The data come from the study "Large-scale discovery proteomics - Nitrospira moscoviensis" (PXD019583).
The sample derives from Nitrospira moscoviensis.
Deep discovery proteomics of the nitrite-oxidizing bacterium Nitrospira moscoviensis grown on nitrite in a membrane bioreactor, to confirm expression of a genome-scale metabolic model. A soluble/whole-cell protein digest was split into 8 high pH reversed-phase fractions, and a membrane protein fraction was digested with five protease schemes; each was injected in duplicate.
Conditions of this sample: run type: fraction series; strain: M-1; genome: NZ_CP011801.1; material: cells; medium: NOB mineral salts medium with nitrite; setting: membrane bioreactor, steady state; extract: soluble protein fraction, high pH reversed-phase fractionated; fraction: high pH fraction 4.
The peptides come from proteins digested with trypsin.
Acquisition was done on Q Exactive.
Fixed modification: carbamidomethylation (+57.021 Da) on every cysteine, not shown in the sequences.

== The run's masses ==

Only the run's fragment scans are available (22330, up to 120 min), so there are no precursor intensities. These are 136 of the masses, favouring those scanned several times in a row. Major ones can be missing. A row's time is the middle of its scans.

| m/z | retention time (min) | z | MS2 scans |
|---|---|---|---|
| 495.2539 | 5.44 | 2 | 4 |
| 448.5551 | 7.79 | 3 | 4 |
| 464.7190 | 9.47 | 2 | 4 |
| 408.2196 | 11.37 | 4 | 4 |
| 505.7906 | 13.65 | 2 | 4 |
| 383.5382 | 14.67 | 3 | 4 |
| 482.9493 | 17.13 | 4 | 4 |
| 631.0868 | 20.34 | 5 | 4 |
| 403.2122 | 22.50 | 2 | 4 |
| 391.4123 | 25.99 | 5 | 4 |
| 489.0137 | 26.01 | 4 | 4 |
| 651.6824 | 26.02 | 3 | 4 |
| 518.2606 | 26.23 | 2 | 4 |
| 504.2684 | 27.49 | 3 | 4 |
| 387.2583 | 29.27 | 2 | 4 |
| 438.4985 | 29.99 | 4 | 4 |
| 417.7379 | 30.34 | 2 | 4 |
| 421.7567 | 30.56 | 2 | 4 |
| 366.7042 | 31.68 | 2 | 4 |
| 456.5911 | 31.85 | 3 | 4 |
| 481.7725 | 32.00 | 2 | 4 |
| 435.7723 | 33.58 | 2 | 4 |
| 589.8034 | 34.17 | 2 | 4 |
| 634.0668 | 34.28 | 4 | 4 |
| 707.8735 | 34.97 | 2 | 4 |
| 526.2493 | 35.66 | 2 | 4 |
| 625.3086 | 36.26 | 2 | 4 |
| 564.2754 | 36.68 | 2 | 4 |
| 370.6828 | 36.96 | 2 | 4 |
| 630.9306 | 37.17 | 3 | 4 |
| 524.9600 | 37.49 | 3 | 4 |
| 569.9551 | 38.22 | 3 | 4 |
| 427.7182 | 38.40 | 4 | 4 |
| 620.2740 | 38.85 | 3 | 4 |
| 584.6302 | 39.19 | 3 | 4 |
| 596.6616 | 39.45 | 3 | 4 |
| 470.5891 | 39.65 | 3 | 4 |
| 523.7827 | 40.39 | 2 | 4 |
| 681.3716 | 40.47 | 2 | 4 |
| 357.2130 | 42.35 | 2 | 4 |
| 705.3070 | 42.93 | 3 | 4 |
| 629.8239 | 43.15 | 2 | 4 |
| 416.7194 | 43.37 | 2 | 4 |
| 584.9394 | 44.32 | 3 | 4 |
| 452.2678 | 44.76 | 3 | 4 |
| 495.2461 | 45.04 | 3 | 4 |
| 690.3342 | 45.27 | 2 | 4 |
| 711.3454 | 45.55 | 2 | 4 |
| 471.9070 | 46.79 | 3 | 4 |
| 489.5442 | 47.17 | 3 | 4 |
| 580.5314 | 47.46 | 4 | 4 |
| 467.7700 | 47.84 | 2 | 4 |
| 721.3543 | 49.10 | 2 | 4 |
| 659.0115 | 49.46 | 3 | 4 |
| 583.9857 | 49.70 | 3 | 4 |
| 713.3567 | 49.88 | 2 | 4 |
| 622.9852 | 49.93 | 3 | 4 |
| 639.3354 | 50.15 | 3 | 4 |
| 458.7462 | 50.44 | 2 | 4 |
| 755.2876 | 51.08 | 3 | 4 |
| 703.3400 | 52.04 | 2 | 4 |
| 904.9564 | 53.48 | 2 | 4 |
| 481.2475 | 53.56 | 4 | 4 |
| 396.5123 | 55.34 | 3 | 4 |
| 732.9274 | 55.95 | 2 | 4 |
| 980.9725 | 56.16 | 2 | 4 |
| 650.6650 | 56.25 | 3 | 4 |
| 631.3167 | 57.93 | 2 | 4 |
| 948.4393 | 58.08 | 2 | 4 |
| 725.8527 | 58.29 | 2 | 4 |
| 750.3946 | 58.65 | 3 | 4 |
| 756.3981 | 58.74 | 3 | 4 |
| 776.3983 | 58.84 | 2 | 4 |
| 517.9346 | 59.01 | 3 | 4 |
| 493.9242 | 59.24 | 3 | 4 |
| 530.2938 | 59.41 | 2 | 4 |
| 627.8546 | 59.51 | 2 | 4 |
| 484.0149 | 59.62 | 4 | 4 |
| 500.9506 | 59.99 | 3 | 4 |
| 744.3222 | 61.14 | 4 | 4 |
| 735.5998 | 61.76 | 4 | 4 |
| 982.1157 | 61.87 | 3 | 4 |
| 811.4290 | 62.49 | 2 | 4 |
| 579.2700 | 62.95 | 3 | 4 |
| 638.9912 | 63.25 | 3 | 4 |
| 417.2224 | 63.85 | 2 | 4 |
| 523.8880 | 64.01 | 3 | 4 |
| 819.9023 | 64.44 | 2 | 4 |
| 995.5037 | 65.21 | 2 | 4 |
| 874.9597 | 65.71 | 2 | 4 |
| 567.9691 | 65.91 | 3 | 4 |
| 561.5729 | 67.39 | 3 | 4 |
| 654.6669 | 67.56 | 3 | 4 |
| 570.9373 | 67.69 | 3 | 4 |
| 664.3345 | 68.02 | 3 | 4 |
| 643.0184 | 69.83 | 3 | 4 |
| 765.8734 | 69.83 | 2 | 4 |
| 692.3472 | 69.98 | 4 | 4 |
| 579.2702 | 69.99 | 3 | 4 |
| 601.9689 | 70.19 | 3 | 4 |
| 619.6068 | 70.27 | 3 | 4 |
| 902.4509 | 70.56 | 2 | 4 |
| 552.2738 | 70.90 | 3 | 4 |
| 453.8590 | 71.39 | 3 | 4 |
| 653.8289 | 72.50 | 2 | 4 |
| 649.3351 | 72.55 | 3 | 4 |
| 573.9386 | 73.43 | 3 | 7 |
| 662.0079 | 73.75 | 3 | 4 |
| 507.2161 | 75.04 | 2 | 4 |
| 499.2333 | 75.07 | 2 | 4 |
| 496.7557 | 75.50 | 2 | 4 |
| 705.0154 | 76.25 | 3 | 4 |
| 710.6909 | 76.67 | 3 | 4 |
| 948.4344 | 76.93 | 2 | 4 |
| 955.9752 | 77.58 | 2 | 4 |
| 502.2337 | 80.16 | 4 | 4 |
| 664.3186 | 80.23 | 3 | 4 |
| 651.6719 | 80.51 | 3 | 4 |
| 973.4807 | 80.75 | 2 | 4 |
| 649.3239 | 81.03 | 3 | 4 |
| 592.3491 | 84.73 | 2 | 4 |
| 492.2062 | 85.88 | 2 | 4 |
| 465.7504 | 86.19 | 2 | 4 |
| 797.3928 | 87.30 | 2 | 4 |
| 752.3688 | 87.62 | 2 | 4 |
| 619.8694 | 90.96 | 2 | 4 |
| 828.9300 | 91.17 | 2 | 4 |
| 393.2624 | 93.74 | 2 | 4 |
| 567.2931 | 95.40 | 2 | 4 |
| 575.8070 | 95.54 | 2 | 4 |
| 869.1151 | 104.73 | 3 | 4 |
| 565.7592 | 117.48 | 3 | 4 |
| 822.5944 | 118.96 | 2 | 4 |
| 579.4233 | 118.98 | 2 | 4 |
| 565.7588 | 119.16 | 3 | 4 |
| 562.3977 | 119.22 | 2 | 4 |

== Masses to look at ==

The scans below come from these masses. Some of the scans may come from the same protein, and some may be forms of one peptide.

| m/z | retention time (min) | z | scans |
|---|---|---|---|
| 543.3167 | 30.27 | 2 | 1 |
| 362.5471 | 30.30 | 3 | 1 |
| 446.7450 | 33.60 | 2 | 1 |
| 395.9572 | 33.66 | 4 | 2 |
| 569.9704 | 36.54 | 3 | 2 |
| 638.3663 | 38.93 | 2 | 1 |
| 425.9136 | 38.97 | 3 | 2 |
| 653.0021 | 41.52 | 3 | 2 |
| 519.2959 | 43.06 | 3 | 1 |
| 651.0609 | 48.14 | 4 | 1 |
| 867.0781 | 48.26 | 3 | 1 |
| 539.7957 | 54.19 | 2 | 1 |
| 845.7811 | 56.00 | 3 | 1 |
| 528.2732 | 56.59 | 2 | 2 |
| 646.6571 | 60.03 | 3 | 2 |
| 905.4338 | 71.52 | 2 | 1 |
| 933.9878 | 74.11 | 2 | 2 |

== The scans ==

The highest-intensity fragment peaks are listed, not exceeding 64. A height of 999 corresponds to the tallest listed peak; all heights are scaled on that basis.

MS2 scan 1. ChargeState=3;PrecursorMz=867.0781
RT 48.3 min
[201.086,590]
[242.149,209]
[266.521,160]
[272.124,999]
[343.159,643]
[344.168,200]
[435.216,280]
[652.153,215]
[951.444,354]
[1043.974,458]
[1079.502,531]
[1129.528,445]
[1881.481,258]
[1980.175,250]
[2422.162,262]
Labelled peaks:
* 435.216 = y4
* 1043.974 = y19²⁺
* 1079.502 = y20²⁺
* 201.086 = b2
* 272.124 = b3
* 343.159 = b4
* 242.149 = AAV internal
Plausible peptides:
  AEAAVAGEGIARPIMIDCSHDNSSK, probability 90%
Source protein: Phospho-2-dehydro-3-deoxyheptonate aldolase (aroF, A0A0K2GFW6)

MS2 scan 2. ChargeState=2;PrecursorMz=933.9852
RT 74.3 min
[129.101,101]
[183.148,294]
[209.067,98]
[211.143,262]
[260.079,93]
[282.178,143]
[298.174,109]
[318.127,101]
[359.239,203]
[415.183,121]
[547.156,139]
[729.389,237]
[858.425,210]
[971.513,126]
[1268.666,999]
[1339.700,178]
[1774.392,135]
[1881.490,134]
Labelled peaks:
* 359.239 = y3
* 729.389 = y7
* 858.425 = y8
* 971.513 = y9
* 1268.666 = y12
* 1339.700 = y13
* 318.127 = b3
* 415.183 = b4
* 183.148 = PI-CO internal
* 211.143 = PI internal
* 282.178 = PIA internal
* 298.174 = PSL internal
Plausible peptides:
  TTDPIAPSLIEASPDLAR, probability 90%
Source protein: Uncharacterized protein (NITMOv2_0830, A0A0K2G8J5)

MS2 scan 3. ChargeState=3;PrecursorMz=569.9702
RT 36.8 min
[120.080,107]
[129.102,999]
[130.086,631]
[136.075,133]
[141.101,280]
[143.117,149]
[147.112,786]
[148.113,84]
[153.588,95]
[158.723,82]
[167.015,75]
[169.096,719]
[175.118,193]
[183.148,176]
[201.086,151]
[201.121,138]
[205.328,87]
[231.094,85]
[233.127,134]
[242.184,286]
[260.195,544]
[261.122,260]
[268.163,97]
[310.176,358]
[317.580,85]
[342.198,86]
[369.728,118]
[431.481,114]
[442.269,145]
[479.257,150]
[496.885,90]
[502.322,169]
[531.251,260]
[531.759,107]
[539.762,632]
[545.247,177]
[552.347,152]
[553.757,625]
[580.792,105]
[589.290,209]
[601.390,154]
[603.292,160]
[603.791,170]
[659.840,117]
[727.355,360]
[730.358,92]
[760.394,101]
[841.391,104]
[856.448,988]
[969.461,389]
Labelled peaks:
* 147.112 = y1
* 260.195 = y2
* 502.322 = y4
* 601.390 = y5
* 369.728 = y6²⁺
* 727.355 = b6
* 841.391 = b7
* 969.461 = b8
* 553.757 = b9²⁺
* 603.292 = b10²⁺
* 659.840 = b11²⁺
* 129.102 = y1-H2O
* 130.086 = y1-NH3
* 242.184 = y2-H2O
* 545.247 = b9-NH3²⁺
* 342.198 = VLE internal
* 479.257 = HVLE internal
* 603.791 = b10²⁺ M+1
Plausible peptides:
  MNRPIDNQHVLEIK picked at isotope +1, probability 99%
Source protein: Phospho-2-dehydro-3-deoxyheptonate aldolase (aroF, A0A0K2GFW6)

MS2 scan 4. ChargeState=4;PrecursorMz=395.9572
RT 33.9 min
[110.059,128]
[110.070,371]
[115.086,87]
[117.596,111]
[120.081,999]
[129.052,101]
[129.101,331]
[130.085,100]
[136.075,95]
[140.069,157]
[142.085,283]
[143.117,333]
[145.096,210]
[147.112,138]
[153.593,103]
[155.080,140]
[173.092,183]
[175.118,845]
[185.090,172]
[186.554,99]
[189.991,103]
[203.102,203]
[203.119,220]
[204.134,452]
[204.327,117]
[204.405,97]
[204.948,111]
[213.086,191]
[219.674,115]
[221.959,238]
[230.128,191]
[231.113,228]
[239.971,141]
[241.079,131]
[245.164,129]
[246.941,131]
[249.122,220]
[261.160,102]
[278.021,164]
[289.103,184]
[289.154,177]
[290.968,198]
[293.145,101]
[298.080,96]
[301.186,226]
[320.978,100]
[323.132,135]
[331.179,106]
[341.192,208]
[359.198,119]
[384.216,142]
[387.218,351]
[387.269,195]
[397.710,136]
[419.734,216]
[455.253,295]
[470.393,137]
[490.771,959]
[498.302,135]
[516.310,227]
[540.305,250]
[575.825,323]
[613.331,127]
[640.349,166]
Labelled peaks:
* 175.118 = y1
* 384.216 = y6²⁺
* 419.734 = y7²⁺
* 455.253 = y8²⁺
* 490.771 = y9²⁺
* 540.305 = y10²⁺
* 575.825 = y11²⁺
* 640.349 = y12²⁺
* 173.092 = b2
* 155.080 = b2-H2O
* 145.096 = a2
* 110.070 = imm(H)
Plausible peptides:
  ATEEAVAAAHDALRR, probability 99%
Source protein: Xaa-Pro aminopeptidase (pepP, A0A0K2GFL6)

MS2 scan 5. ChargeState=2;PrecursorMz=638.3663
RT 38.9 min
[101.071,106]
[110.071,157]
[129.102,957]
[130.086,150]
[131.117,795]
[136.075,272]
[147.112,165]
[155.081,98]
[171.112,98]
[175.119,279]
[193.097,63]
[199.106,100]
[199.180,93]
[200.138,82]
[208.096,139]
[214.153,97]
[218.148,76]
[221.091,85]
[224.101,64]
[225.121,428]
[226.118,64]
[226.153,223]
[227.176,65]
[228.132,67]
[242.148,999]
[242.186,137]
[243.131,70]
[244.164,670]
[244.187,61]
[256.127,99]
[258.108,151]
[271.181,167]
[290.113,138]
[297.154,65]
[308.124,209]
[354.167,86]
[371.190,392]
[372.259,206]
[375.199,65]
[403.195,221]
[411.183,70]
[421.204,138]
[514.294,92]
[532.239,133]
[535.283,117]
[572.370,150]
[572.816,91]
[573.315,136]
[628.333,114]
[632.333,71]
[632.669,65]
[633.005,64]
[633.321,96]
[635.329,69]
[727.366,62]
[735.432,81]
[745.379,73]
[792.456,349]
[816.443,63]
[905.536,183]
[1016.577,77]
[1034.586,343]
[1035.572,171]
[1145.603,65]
Labelled peaks:
* 147.112 = y1
* 244.164 = y2
* 372.259 = y3
* 572.370 = y5
* 735.432 = y6
* 792.456 = y7
* 905.536 = y8
* 1034.586 = y9
* 242.148 = b2
* 371.190 = b3
* 129.102 = y1-H2O
* 130.086 = y1-NH3
* 226.153 = y2-H2O
* 1016.577 = y9-H2O
* 1145.603 = y10-NH3
* 572.816 = y10-H2O²⁺
* 573.315 = y10-NH3²⁺
* 225.121 = b2-NH3
* 354.167 = b3-NH3
* 214.153 = a2
* 171.112 = LG internal
* 193.097 = GY-CO internal
* 221.091 = GY internal
* 242.186 = LK internal
* 243.131 = EL internal
* 258.108 = QE internal
* 290.113 = GYS-H2O internal
* 308.124 = GYS internal
* 421.204 = LGYS internal
* 101.071 = imm(Q)
* 136.075 = imm(Y)
Plausible peptides:
  LQELGYSLKPK, probability 99%
Source protein: Xaa-Pro aminopeptidase (pepP, A0A0K2GFL6)

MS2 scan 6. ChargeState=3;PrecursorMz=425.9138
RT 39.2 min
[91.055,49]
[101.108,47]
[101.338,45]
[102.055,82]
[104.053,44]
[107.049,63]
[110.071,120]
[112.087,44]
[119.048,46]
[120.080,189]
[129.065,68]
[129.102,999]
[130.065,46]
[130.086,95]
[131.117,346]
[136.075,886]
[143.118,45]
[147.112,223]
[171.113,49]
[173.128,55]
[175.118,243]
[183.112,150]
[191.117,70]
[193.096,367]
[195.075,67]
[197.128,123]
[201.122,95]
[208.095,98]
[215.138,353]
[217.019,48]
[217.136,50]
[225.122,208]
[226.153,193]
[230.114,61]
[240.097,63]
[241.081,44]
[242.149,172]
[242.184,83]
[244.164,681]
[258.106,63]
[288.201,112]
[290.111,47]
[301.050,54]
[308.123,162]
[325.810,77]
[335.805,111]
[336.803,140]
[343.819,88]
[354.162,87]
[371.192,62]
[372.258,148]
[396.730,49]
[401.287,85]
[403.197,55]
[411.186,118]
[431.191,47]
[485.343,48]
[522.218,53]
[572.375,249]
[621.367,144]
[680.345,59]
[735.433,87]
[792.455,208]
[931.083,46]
Same neutral mass as scan 5, at another charge and at about the same time. The peaks in common include scan 5's b2, b3, y1, y2, y3, y5, y6 and y7.
Labelled peaks:
* 147.112 = y1
* 244.164 = y2
* 372.258 = y3
* 485.343 = y4
* 572.375 = y5
* 735.433 = y6
* 792.455 = y7
* 396.730 = y7²⁺
* 242.149 = b2
* 371.192 = b3
* 129.102 = y1-H2O
* 130.086 = y1-NH3
* 226.153 = y2-H2O
* 225.122 = b2-NH3
* 354.162 = b3-NH3
* 290.111 = GYS-H2O internal
* 308.123 = GYS internal
* 101.108 = imm(K)
* 102.055 = imm(E)
* 136.075 = imm(Y)
Plausible peptides:
  LQELGYSLKPK, probability 99%
Source protein: Xaa-Pro aminopeptidase (pepP, A0A0K2GFL6)

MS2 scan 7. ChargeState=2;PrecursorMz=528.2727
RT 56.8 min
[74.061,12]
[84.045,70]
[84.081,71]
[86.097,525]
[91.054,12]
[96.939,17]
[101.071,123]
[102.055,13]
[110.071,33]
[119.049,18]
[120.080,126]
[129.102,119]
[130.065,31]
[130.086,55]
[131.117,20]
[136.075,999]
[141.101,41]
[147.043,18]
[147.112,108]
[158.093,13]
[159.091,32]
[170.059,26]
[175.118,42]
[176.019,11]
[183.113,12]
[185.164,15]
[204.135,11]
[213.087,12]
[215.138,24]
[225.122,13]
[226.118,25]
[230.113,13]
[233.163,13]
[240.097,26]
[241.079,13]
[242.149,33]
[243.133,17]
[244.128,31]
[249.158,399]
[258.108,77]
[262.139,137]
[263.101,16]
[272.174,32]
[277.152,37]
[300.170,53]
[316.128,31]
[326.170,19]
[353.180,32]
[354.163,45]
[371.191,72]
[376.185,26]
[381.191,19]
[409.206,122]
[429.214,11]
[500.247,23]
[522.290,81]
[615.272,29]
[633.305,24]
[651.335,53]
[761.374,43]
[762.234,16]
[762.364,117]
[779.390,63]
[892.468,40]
Labelled peaks:
* 147.112 = y1
* 262.139 = y2
* 409.206 = y3
* 522.290 = y4
* 651.335 = y5
* 326.170 = y5²⁺
* 779.390 = y6
* 892.468 = y7
* 277.152 = b2
* 129.102 = y1-H2O
* 130.086 = y1-NH3
* 244.128 = y2-H2O
* 761.374 = y6-H2O
* 762.364 = y6-NH3
* 381.191 = y6-H2O²⁺
* 249.158 = a2
* 215.138 = EL-CO internal
* 225.122 = EL-H2O internal
* 230.113 = QE-CO internal
* 240.097 = QE-H2O internal
* 242.149 = LQ internal
* 243.133 = EL internal
* 258.108 = QE internal
* 263.101 = FD internal
* 353.180 = LQE-H2O internal
* 371.191 = LQE internal
* 376.185 = LFD internal
* 84.045 = imm(E-H2O)
* 84.081 = imm(K-NH3)
* 86.097 = imm(L/I)
* 101.071 = imm(Q)
* 102.055 = imm(E)
* 120.080 = imm(F)
* 136.075 = imm(Y)
Plausible peptides:
  YLQELFDK, probability 99%
Source protein: Methionine--tRNA ligase (metG, A0A0K2GGT8)

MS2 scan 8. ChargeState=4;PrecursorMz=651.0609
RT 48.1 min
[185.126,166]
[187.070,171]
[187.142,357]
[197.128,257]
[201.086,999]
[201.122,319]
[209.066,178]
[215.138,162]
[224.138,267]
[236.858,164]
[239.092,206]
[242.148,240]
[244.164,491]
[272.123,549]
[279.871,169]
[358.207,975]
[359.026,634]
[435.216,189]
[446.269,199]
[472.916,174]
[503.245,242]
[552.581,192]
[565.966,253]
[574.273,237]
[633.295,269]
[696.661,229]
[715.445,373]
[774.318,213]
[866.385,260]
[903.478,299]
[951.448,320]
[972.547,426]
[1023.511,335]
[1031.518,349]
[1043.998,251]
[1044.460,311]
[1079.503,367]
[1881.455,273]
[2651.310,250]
Labelled peaks:
* 435.216 = y4
* 1043.998 = y19²⁺
* 1079.503 = y20²⁺
* 201.086 = b2
* 272.123 = b3
Plausible peptides:
  AEAAVAGEGIARPIMIDCSHDNSSK picked at isotope +2, probability 60%
  anything else, probability 40%
Source protein: Phospho-2-dehydro-3-deoxyheptonate aldolase (aroF, A0A0K2GFW6), if the peptide is right

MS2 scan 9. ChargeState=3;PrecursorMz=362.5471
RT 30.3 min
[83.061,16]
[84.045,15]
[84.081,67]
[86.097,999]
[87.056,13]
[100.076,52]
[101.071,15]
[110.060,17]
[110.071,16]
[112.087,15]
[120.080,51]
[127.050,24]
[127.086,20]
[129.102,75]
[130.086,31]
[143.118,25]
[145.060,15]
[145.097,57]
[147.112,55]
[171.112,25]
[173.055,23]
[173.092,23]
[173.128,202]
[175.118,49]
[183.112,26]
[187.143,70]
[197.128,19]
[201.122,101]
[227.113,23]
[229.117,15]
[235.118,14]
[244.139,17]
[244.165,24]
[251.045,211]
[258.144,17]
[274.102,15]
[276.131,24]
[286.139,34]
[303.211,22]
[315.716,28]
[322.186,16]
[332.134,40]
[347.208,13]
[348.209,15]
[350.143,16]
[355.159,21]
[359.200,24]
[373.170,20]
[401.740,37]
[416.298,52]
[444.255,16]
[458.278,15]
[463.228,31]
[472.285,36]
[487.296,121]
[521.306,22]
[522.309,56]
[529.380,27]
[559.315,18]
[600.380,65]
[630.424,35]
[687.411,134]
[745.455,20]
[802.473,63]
Labelled peaks:
* 147.112 = y1
* 244.165 = y2
* 487.296 = y4
* 600.380 = y5
* 687.411 = y6
* 171.112 = b2
* 286.139 = b3
* 129.102 = y1-H2O
* 130.086 = y1-NH3
* 143.118 = a2
* 258.144 = a3
* 145.060 = GD-CO internal
* 173.055 = GD internal
* 173.128 = LS-CO internal
* 183.112 = LS-H2O internal
* 201.122 = LS internal
* 229.117 = DL internal
* 244.139 = SR internal
* 373.170 = GDLS internal
* 444.255 = SISR internal
* 84.081 = imm(K-NH3)
* 86.097 = imm(L/I)
* 112.087 = imm(R-NH3)
Plausible peptides:
  LGDLSISRPK, probability 99%
Source protein: Methionine--tRNA ligase (metG, A0A0K2GGT8)
Probably co-isolated: ATLGDTIIKR (3+), giving b2 173.092, y1 175.118, y2 303.211, y3 416.298, y4 529.380, y5 630.424, y6 745.455, y7 802.473

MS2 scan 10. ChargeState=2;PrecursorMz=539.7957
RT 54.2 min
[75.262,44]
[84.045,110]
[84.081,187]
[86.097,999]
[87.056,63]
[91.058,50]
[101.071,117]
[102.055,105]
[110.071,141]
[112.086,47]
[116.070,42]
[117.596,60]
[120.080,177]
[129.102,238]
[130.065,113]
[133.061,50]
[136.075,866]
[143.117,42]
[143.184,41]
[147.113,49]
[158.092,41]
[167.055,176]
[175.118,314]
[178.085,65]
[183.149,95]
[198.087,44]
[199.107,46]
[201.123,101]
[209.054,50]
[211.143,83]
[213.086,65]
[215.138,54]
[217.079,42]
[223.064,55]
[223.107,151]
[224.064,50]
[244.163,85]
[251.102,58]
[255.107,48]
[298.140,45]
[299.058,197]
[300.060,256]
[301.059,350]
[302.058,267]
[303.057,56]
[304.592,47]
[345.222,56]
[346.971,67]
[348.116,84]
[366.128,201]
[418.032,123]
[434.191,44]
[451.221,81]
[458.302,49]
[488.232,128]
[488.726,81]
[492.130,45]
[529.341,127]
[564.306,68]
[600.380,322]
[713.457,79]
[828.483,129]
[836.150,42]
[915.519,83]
Labelled peaks:
* 175.118 = y1
* 345.222 = y3
* 458.302 = y4
* 529.341 = y5
* 600.380 = y6
* 713.457 = y7
* 828.483 = y8
* 915.519 = y9
* 251.102 = b2
* 366.128 = b3
* 158.092 = y1-NH3
* 348.116 = b3-H2O
* 223.107 = a2
* 86.097 = imm(L/I)
* 112.086 = imm(R-NH3)
* 136.075 = imm(Y)
Plausible peptides:
  YSDIAALGIR, probability 99%
Source protein: Uncharacterized protein (NITMOv2_0830, A0A0K2G8J5)

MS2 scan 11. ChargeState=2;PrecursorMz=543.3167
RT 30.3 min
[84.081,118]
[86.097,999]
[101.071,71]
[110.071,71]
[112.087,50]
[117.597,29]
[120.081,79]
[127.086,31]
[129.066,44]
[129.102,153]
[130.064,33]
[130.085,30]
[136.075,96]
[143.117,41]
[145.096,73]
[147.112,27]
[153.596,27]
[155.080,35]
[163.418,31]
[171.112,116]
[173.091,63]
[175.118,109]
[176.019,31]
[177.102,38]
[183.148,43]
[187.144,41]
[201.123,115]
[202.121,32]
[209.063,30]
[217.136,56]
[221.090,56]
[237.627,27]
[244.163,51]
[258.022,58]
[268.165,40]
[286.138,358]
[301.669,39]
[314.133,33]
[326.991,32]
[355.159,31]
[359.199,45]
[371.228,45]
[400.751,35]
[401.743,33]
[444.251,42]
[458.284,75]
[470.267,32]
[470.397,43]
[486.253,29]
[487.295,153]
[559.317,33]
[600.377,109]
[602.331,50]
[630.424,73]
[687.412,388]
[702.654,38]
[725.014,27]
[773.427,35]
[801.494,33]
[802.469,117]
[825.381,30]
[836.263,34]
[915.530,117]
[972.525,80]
The same neutral mass as scan 9, in a different charge state and at about the same time. The peaks in common include that scan's b2, b3, y1, y2, y4, y5 and y6.
Labelled peaks:
* 147.112 = y1
* 244.163 = y2
* 487.295 = y4
* 600.377 = y5
* 687.412 = y6
* 400.751 = y7²⁺
* 915.530 = y8
* 171.112 = b2
* 286.138 = b3
* 486.253 = b5
* 470.267 = b9²⁺
* 129.102 = y1-H2O
* 130.085 = y1-NH3
* 143.117 = a2
* 201.123 = LS internal
* 444.251 = SISR internal
* 84.081 = imm(K-NH3)
* 86.097 = imm(L/I)
* 112.087 = imm(R-NH3)
Plausible peptides:
  LGDLSISRPK, probability 99%
Source protein: Methionine--tRNA ligase (metG, A0A0K2GGT8)

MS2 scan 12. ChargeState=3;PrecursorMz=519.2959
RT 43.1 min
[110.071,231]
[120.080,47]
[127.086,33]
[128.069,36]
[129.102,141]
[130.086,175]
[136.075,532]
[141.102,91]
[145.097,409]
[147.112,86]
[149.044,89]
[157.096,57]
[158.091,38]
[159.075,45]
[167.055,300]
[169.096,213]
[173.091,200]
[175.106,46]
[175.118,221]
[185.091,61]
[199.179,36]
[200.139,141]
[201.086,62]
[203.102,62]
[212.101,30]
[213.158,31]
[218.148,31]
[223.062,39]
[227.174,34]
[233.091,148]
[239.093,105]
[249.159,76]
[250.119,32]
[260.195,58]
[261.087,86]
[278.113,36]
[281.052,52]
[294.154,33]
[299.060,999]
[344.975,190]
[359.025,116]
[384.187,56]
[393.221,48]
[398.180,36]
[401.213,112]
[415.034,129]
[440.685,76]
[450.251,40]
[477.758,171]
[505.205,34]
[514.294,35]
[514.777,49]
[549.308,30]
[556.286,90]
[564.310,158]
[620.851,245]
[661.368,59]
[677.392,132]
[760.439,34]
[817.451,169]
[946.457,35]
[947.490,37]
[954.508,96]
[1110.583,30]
Labelled peaks:
* 175.118 = y1
* 401.213 = y3
* 514.294 = y4
* 450.251 = y7²⁺
* 514.777 = y8²⁺
* 564.310 = y9²⁺
* 620.851 = y10²⁺
* 677.392 = y11²⁺
* 203.102 = b2
* 158.091 = y1-NH3
* 384.187 = y3-NH3
* 1110.583 = y9-NH3
* 185.091 = b2-H2O
* 175.106 = a2
Plausible peptides:
  TTILVETQRIPER, probability 99%
Source protein: non-specific protein-tyrosine kinase (NITMOv2_3413, A0A0K2GFR4)

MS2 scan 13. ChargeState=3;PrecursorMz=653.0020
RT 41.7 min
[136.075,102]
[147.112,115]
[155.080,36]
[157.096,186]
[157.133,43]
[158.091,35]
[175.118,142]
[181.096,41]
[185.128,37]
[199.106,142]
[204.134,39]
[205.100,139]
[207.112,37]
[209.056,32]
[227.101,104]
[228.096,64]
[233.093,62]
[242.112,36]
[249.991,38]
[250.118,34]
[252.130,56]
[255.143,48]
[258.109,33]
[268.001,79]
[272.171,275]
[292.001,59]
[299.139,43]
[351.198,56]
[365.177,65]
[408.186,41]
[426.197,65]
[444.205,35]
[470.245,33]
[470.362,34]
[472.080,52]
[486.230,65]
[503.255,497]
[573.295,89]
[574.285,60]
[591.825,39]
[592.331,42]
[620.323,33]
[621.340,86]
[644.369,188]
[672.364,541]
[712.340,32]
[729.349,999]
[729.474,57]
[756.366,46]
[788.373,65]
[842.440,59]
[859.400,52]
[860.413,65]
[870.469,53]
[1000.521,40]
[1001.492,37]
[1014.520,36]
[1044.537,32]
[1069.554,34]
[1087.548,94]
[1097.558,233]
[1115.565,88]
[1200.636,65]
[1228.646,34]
Labelled peaks:
* 175.118 = y1
* 503.255 = y5
* 252.130 = y5²⁺
* 729.349 = y7
* 365.177 = y7²⁺
* 842.440 = y8
* 1087.548 = y11
* 573.295 = b5
* 672.364 = b6
* 870.469 = b8
* 1014.520 = b10
* 1115.565 = b11
* 1228.646 = b12
* 158.091 = y1-NH3
* 486.230 = y5-NH3
* 470.245 = b9-H2O²⁺
* 1097.558 = b11-H2O
* 644.369 = a6
* 155.080 = PG internal
* 181.096 = PT-H2O internal
* 199.106 = PT internal
* 227.101 = PE internal
* 242.112 = PGS internal
* 444.205 = PTSGT internal
Plausible peptides:
  RLESSVPTSGTLPEPGSSR, probability 99%
Source protein: Uncharacterized protein (NITMOv2_4758, A0A0K2GKH1)

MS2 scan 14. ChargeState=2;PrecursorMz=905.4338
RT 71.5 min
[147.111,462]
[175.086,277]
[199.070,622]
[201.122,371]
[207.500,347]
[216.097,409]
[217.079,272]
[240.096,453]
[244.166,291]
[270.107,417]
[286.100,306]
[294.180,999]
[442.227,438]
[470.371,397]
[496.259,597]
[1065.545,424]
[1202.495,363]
Labelled peaks:
* 147.111 = y1
* 294.180 = y2
* 496.259 = y4
* 1065.545 = y9
* 270.107 = b3-H2O
* 442.227 = EQAI internal
Plausible peptides:
  ASESLEQQEQAIAMFK, probability 85%
  anything else, probability 15%
Source protein: non-specific protein-tyrosine kinase (NITMOv2_3413, A0A0K2GFR4)

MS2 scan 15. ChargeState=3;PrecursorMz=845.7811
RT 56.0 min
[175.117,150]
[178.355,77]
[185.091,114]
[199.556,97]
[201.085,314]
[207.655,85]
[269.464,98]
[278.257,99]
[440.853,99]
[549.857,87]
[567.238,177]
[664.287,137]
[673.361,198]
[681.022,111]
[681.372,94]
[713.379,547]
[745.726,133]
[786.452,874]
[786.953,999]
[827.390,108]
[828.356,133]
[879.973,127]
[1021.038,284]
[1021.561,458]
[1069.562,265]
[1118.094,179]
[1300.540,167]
Labelled peaks: -
Plausible peptides: no confident match

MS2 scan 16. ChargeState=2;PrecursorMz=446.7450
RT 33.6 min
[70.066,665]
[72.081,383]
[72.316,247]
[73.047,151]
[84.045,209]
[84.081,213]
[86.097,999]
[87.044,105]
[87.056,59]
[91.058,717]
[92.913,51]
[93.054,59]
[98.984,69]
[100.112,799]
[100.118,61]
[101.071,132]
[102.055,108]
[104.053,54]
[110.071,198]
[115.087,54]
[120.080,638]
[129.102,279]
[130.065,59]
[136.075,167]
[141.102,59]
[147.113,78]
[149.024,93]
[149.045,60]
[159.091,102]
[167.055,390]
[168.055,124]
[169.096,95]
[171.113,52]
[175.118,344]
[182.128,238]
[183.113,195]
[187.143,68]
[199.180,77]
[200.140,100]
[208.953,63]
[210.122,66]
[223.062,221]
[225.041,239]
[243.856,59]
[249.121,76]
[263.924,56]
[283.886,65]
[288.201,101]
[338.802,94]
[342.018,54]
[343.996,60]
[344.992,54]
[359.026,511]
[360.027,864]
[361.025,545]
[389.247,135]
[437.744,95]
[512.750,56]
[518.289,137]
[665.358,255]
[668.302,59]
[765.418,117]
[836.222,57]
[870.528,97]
Labelled peaks:
* 175.118 = y1
* 288.201 = y2
* 389.247 = y3
* 518.289 = y4
* 665.358 = y5
* 210.122 = b2-H2O
* 101.071 = a1
* 200.140 = a2
* 437.744 = p-H2O²⁺
* 72.081 = imm(V)
* 84.045 = imm(E-H2O)
* 86.097 = imm(L/I)
* 102.055 = imm(E)
* 120.080 = imm(F)
Plausible peptides:
  QVFETLR, probability 90%
Source protein: Uncharacterized protein (NITMOv2_2380, A0A0K2GCV9)

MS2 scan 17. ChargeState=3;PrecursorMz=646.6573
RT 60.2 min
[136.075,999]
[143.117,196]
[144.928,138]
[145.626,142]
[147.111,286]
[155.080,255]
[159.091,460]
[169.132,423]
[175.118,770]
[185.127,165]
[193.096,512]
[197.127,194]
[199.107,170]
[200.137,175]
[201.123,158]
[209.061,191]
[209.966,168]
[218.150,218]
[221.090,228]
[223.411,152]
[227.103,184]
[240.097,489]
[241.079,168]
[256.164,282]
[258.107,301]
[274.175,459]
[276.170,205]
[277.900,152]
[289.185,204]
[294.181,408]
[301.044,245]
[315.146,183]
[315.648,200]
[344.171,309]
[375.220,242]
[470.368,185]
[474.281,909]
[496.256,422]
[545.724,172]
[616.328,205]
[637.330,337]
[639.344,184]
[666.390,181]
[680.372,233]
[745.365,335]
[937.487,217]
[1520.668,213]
Against scan 14, the neutral mass is about 128.10 Da heavier. The peaks in common include scan 14's y1, y2 and y4.
Labelled peaks:
* 147.111 = y1
* 294.181 = y2
* 496.256 = y4
* 680.372 = y6
* 937.487 = y8
* 200.137 = b2
* 616.328 = b6
* 745.365 = b7
* 276.170 = y2-H2O
Plausible peptides:
  KASESLEQQEQAIAMFK, probability 99%
Source protein: non-specific protein-tyrosine kinase (NITMOv2_3413, A0A0K2GFR4)

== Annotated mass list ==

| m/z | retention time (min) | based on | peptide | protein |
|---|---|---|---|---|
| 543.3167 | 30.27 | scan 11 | LGDLSISRPK | metG |
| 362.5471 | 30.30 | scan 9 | LGDLSISRPK | metG |
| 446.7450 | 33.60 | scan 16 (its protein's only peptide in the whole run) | QVFETLR | Uncharacterized protein (A0A0K2GCV9) (rests on one peptide) |
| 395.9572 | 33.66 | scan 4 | ATEEAVAAAHDALRR | pepP |
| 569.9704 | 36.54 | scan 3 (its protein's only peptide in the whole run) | MNRPIDNQHVLEIK picked at isotope +1 | aroF (rests on one peptide) |
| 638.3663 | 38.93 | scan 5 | LQELGYSLKPK | pepP |
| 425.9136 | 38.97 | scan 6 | LQELGYSLKPK | pepP |
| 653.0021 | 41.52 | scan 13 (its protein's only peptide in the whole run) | RLESSVPTSGTLPEPGSSR | Uncharacterized protein (A0A0K2GKH1) (rests on one peptide) |
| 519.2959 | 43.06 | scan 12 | TTILVETQRIPER | non-specific protein-tyrosine kinase (A0A0K2GFR4) |
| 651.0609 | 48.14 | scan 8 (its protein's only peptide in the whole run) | AEAAVAGEGIARPIMIDCSHDNSSK picked at isotope +2 (uncertain) | aroF, if the peptide is right (rests on one peptide) |
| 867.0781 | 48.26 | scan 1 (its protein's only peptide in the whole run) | AEAAVAGEGIARPIMIDCSHDNSSK | aroF (rests on one peptide) |
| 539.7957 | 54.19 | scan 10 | YSDIAALGIR | Uncharacterized protein (A0A0K2G8J5) |
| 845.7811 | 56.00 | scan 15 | unknown | - |
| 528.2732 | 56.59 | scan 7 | YLQELFDK | metG |
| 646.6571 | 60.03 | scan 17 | KASESLEQQEQAIAMFK | non-specific protein-tyrosine kinase (A0A0K2GFR4) |
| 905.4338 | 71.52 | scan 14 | ASESLEQQEQAIAMFK | non-specific protein-tyrosine kinase (A0A0K2GFR4) |
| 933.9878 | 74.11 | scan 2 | TTDPIAPSLIEASPDLAR | Uncharacterized protein (A0A0K2G8J5) |

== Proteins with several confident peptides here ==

- Scans 1 and 3: 2 peptides of Phospho-2-dehydro-3-deoxyheptonate aldolase (aroF, A0A0K2GFW6). These scans cover residues 1-14 and 251-275 of its 352 residues. Scan 8 may belong here too.
- Scans 2 and 10: 2 peptides of Uncharacterized protein (NITMOv2_0830, A0A0K2G8J5). These scans cover residues 95-112 and 175-184 of its 395 residues.
- Scans 4, 5 and 6: 2 peptides of Xaa-Pro aminopeptidase (pepP, A0A0K2GFL6). These scans cover residues 118-128 and 153-167 of its 383 residues.
- Scans 7, 9 and 11: 2 peptides of Methionine--tRNA ligase (metG, A0A0K2GGT8). These scans cover residues 109-116 and 201-210 of its 662 residues.
- Scans 12, 14 and 17: 3 peptides of non-specific protein-tyrosine kinase (NITMOv2_3413, A0A0K2GFR4). These scans cover residues 48-60 and 181-197 of its 802 residues.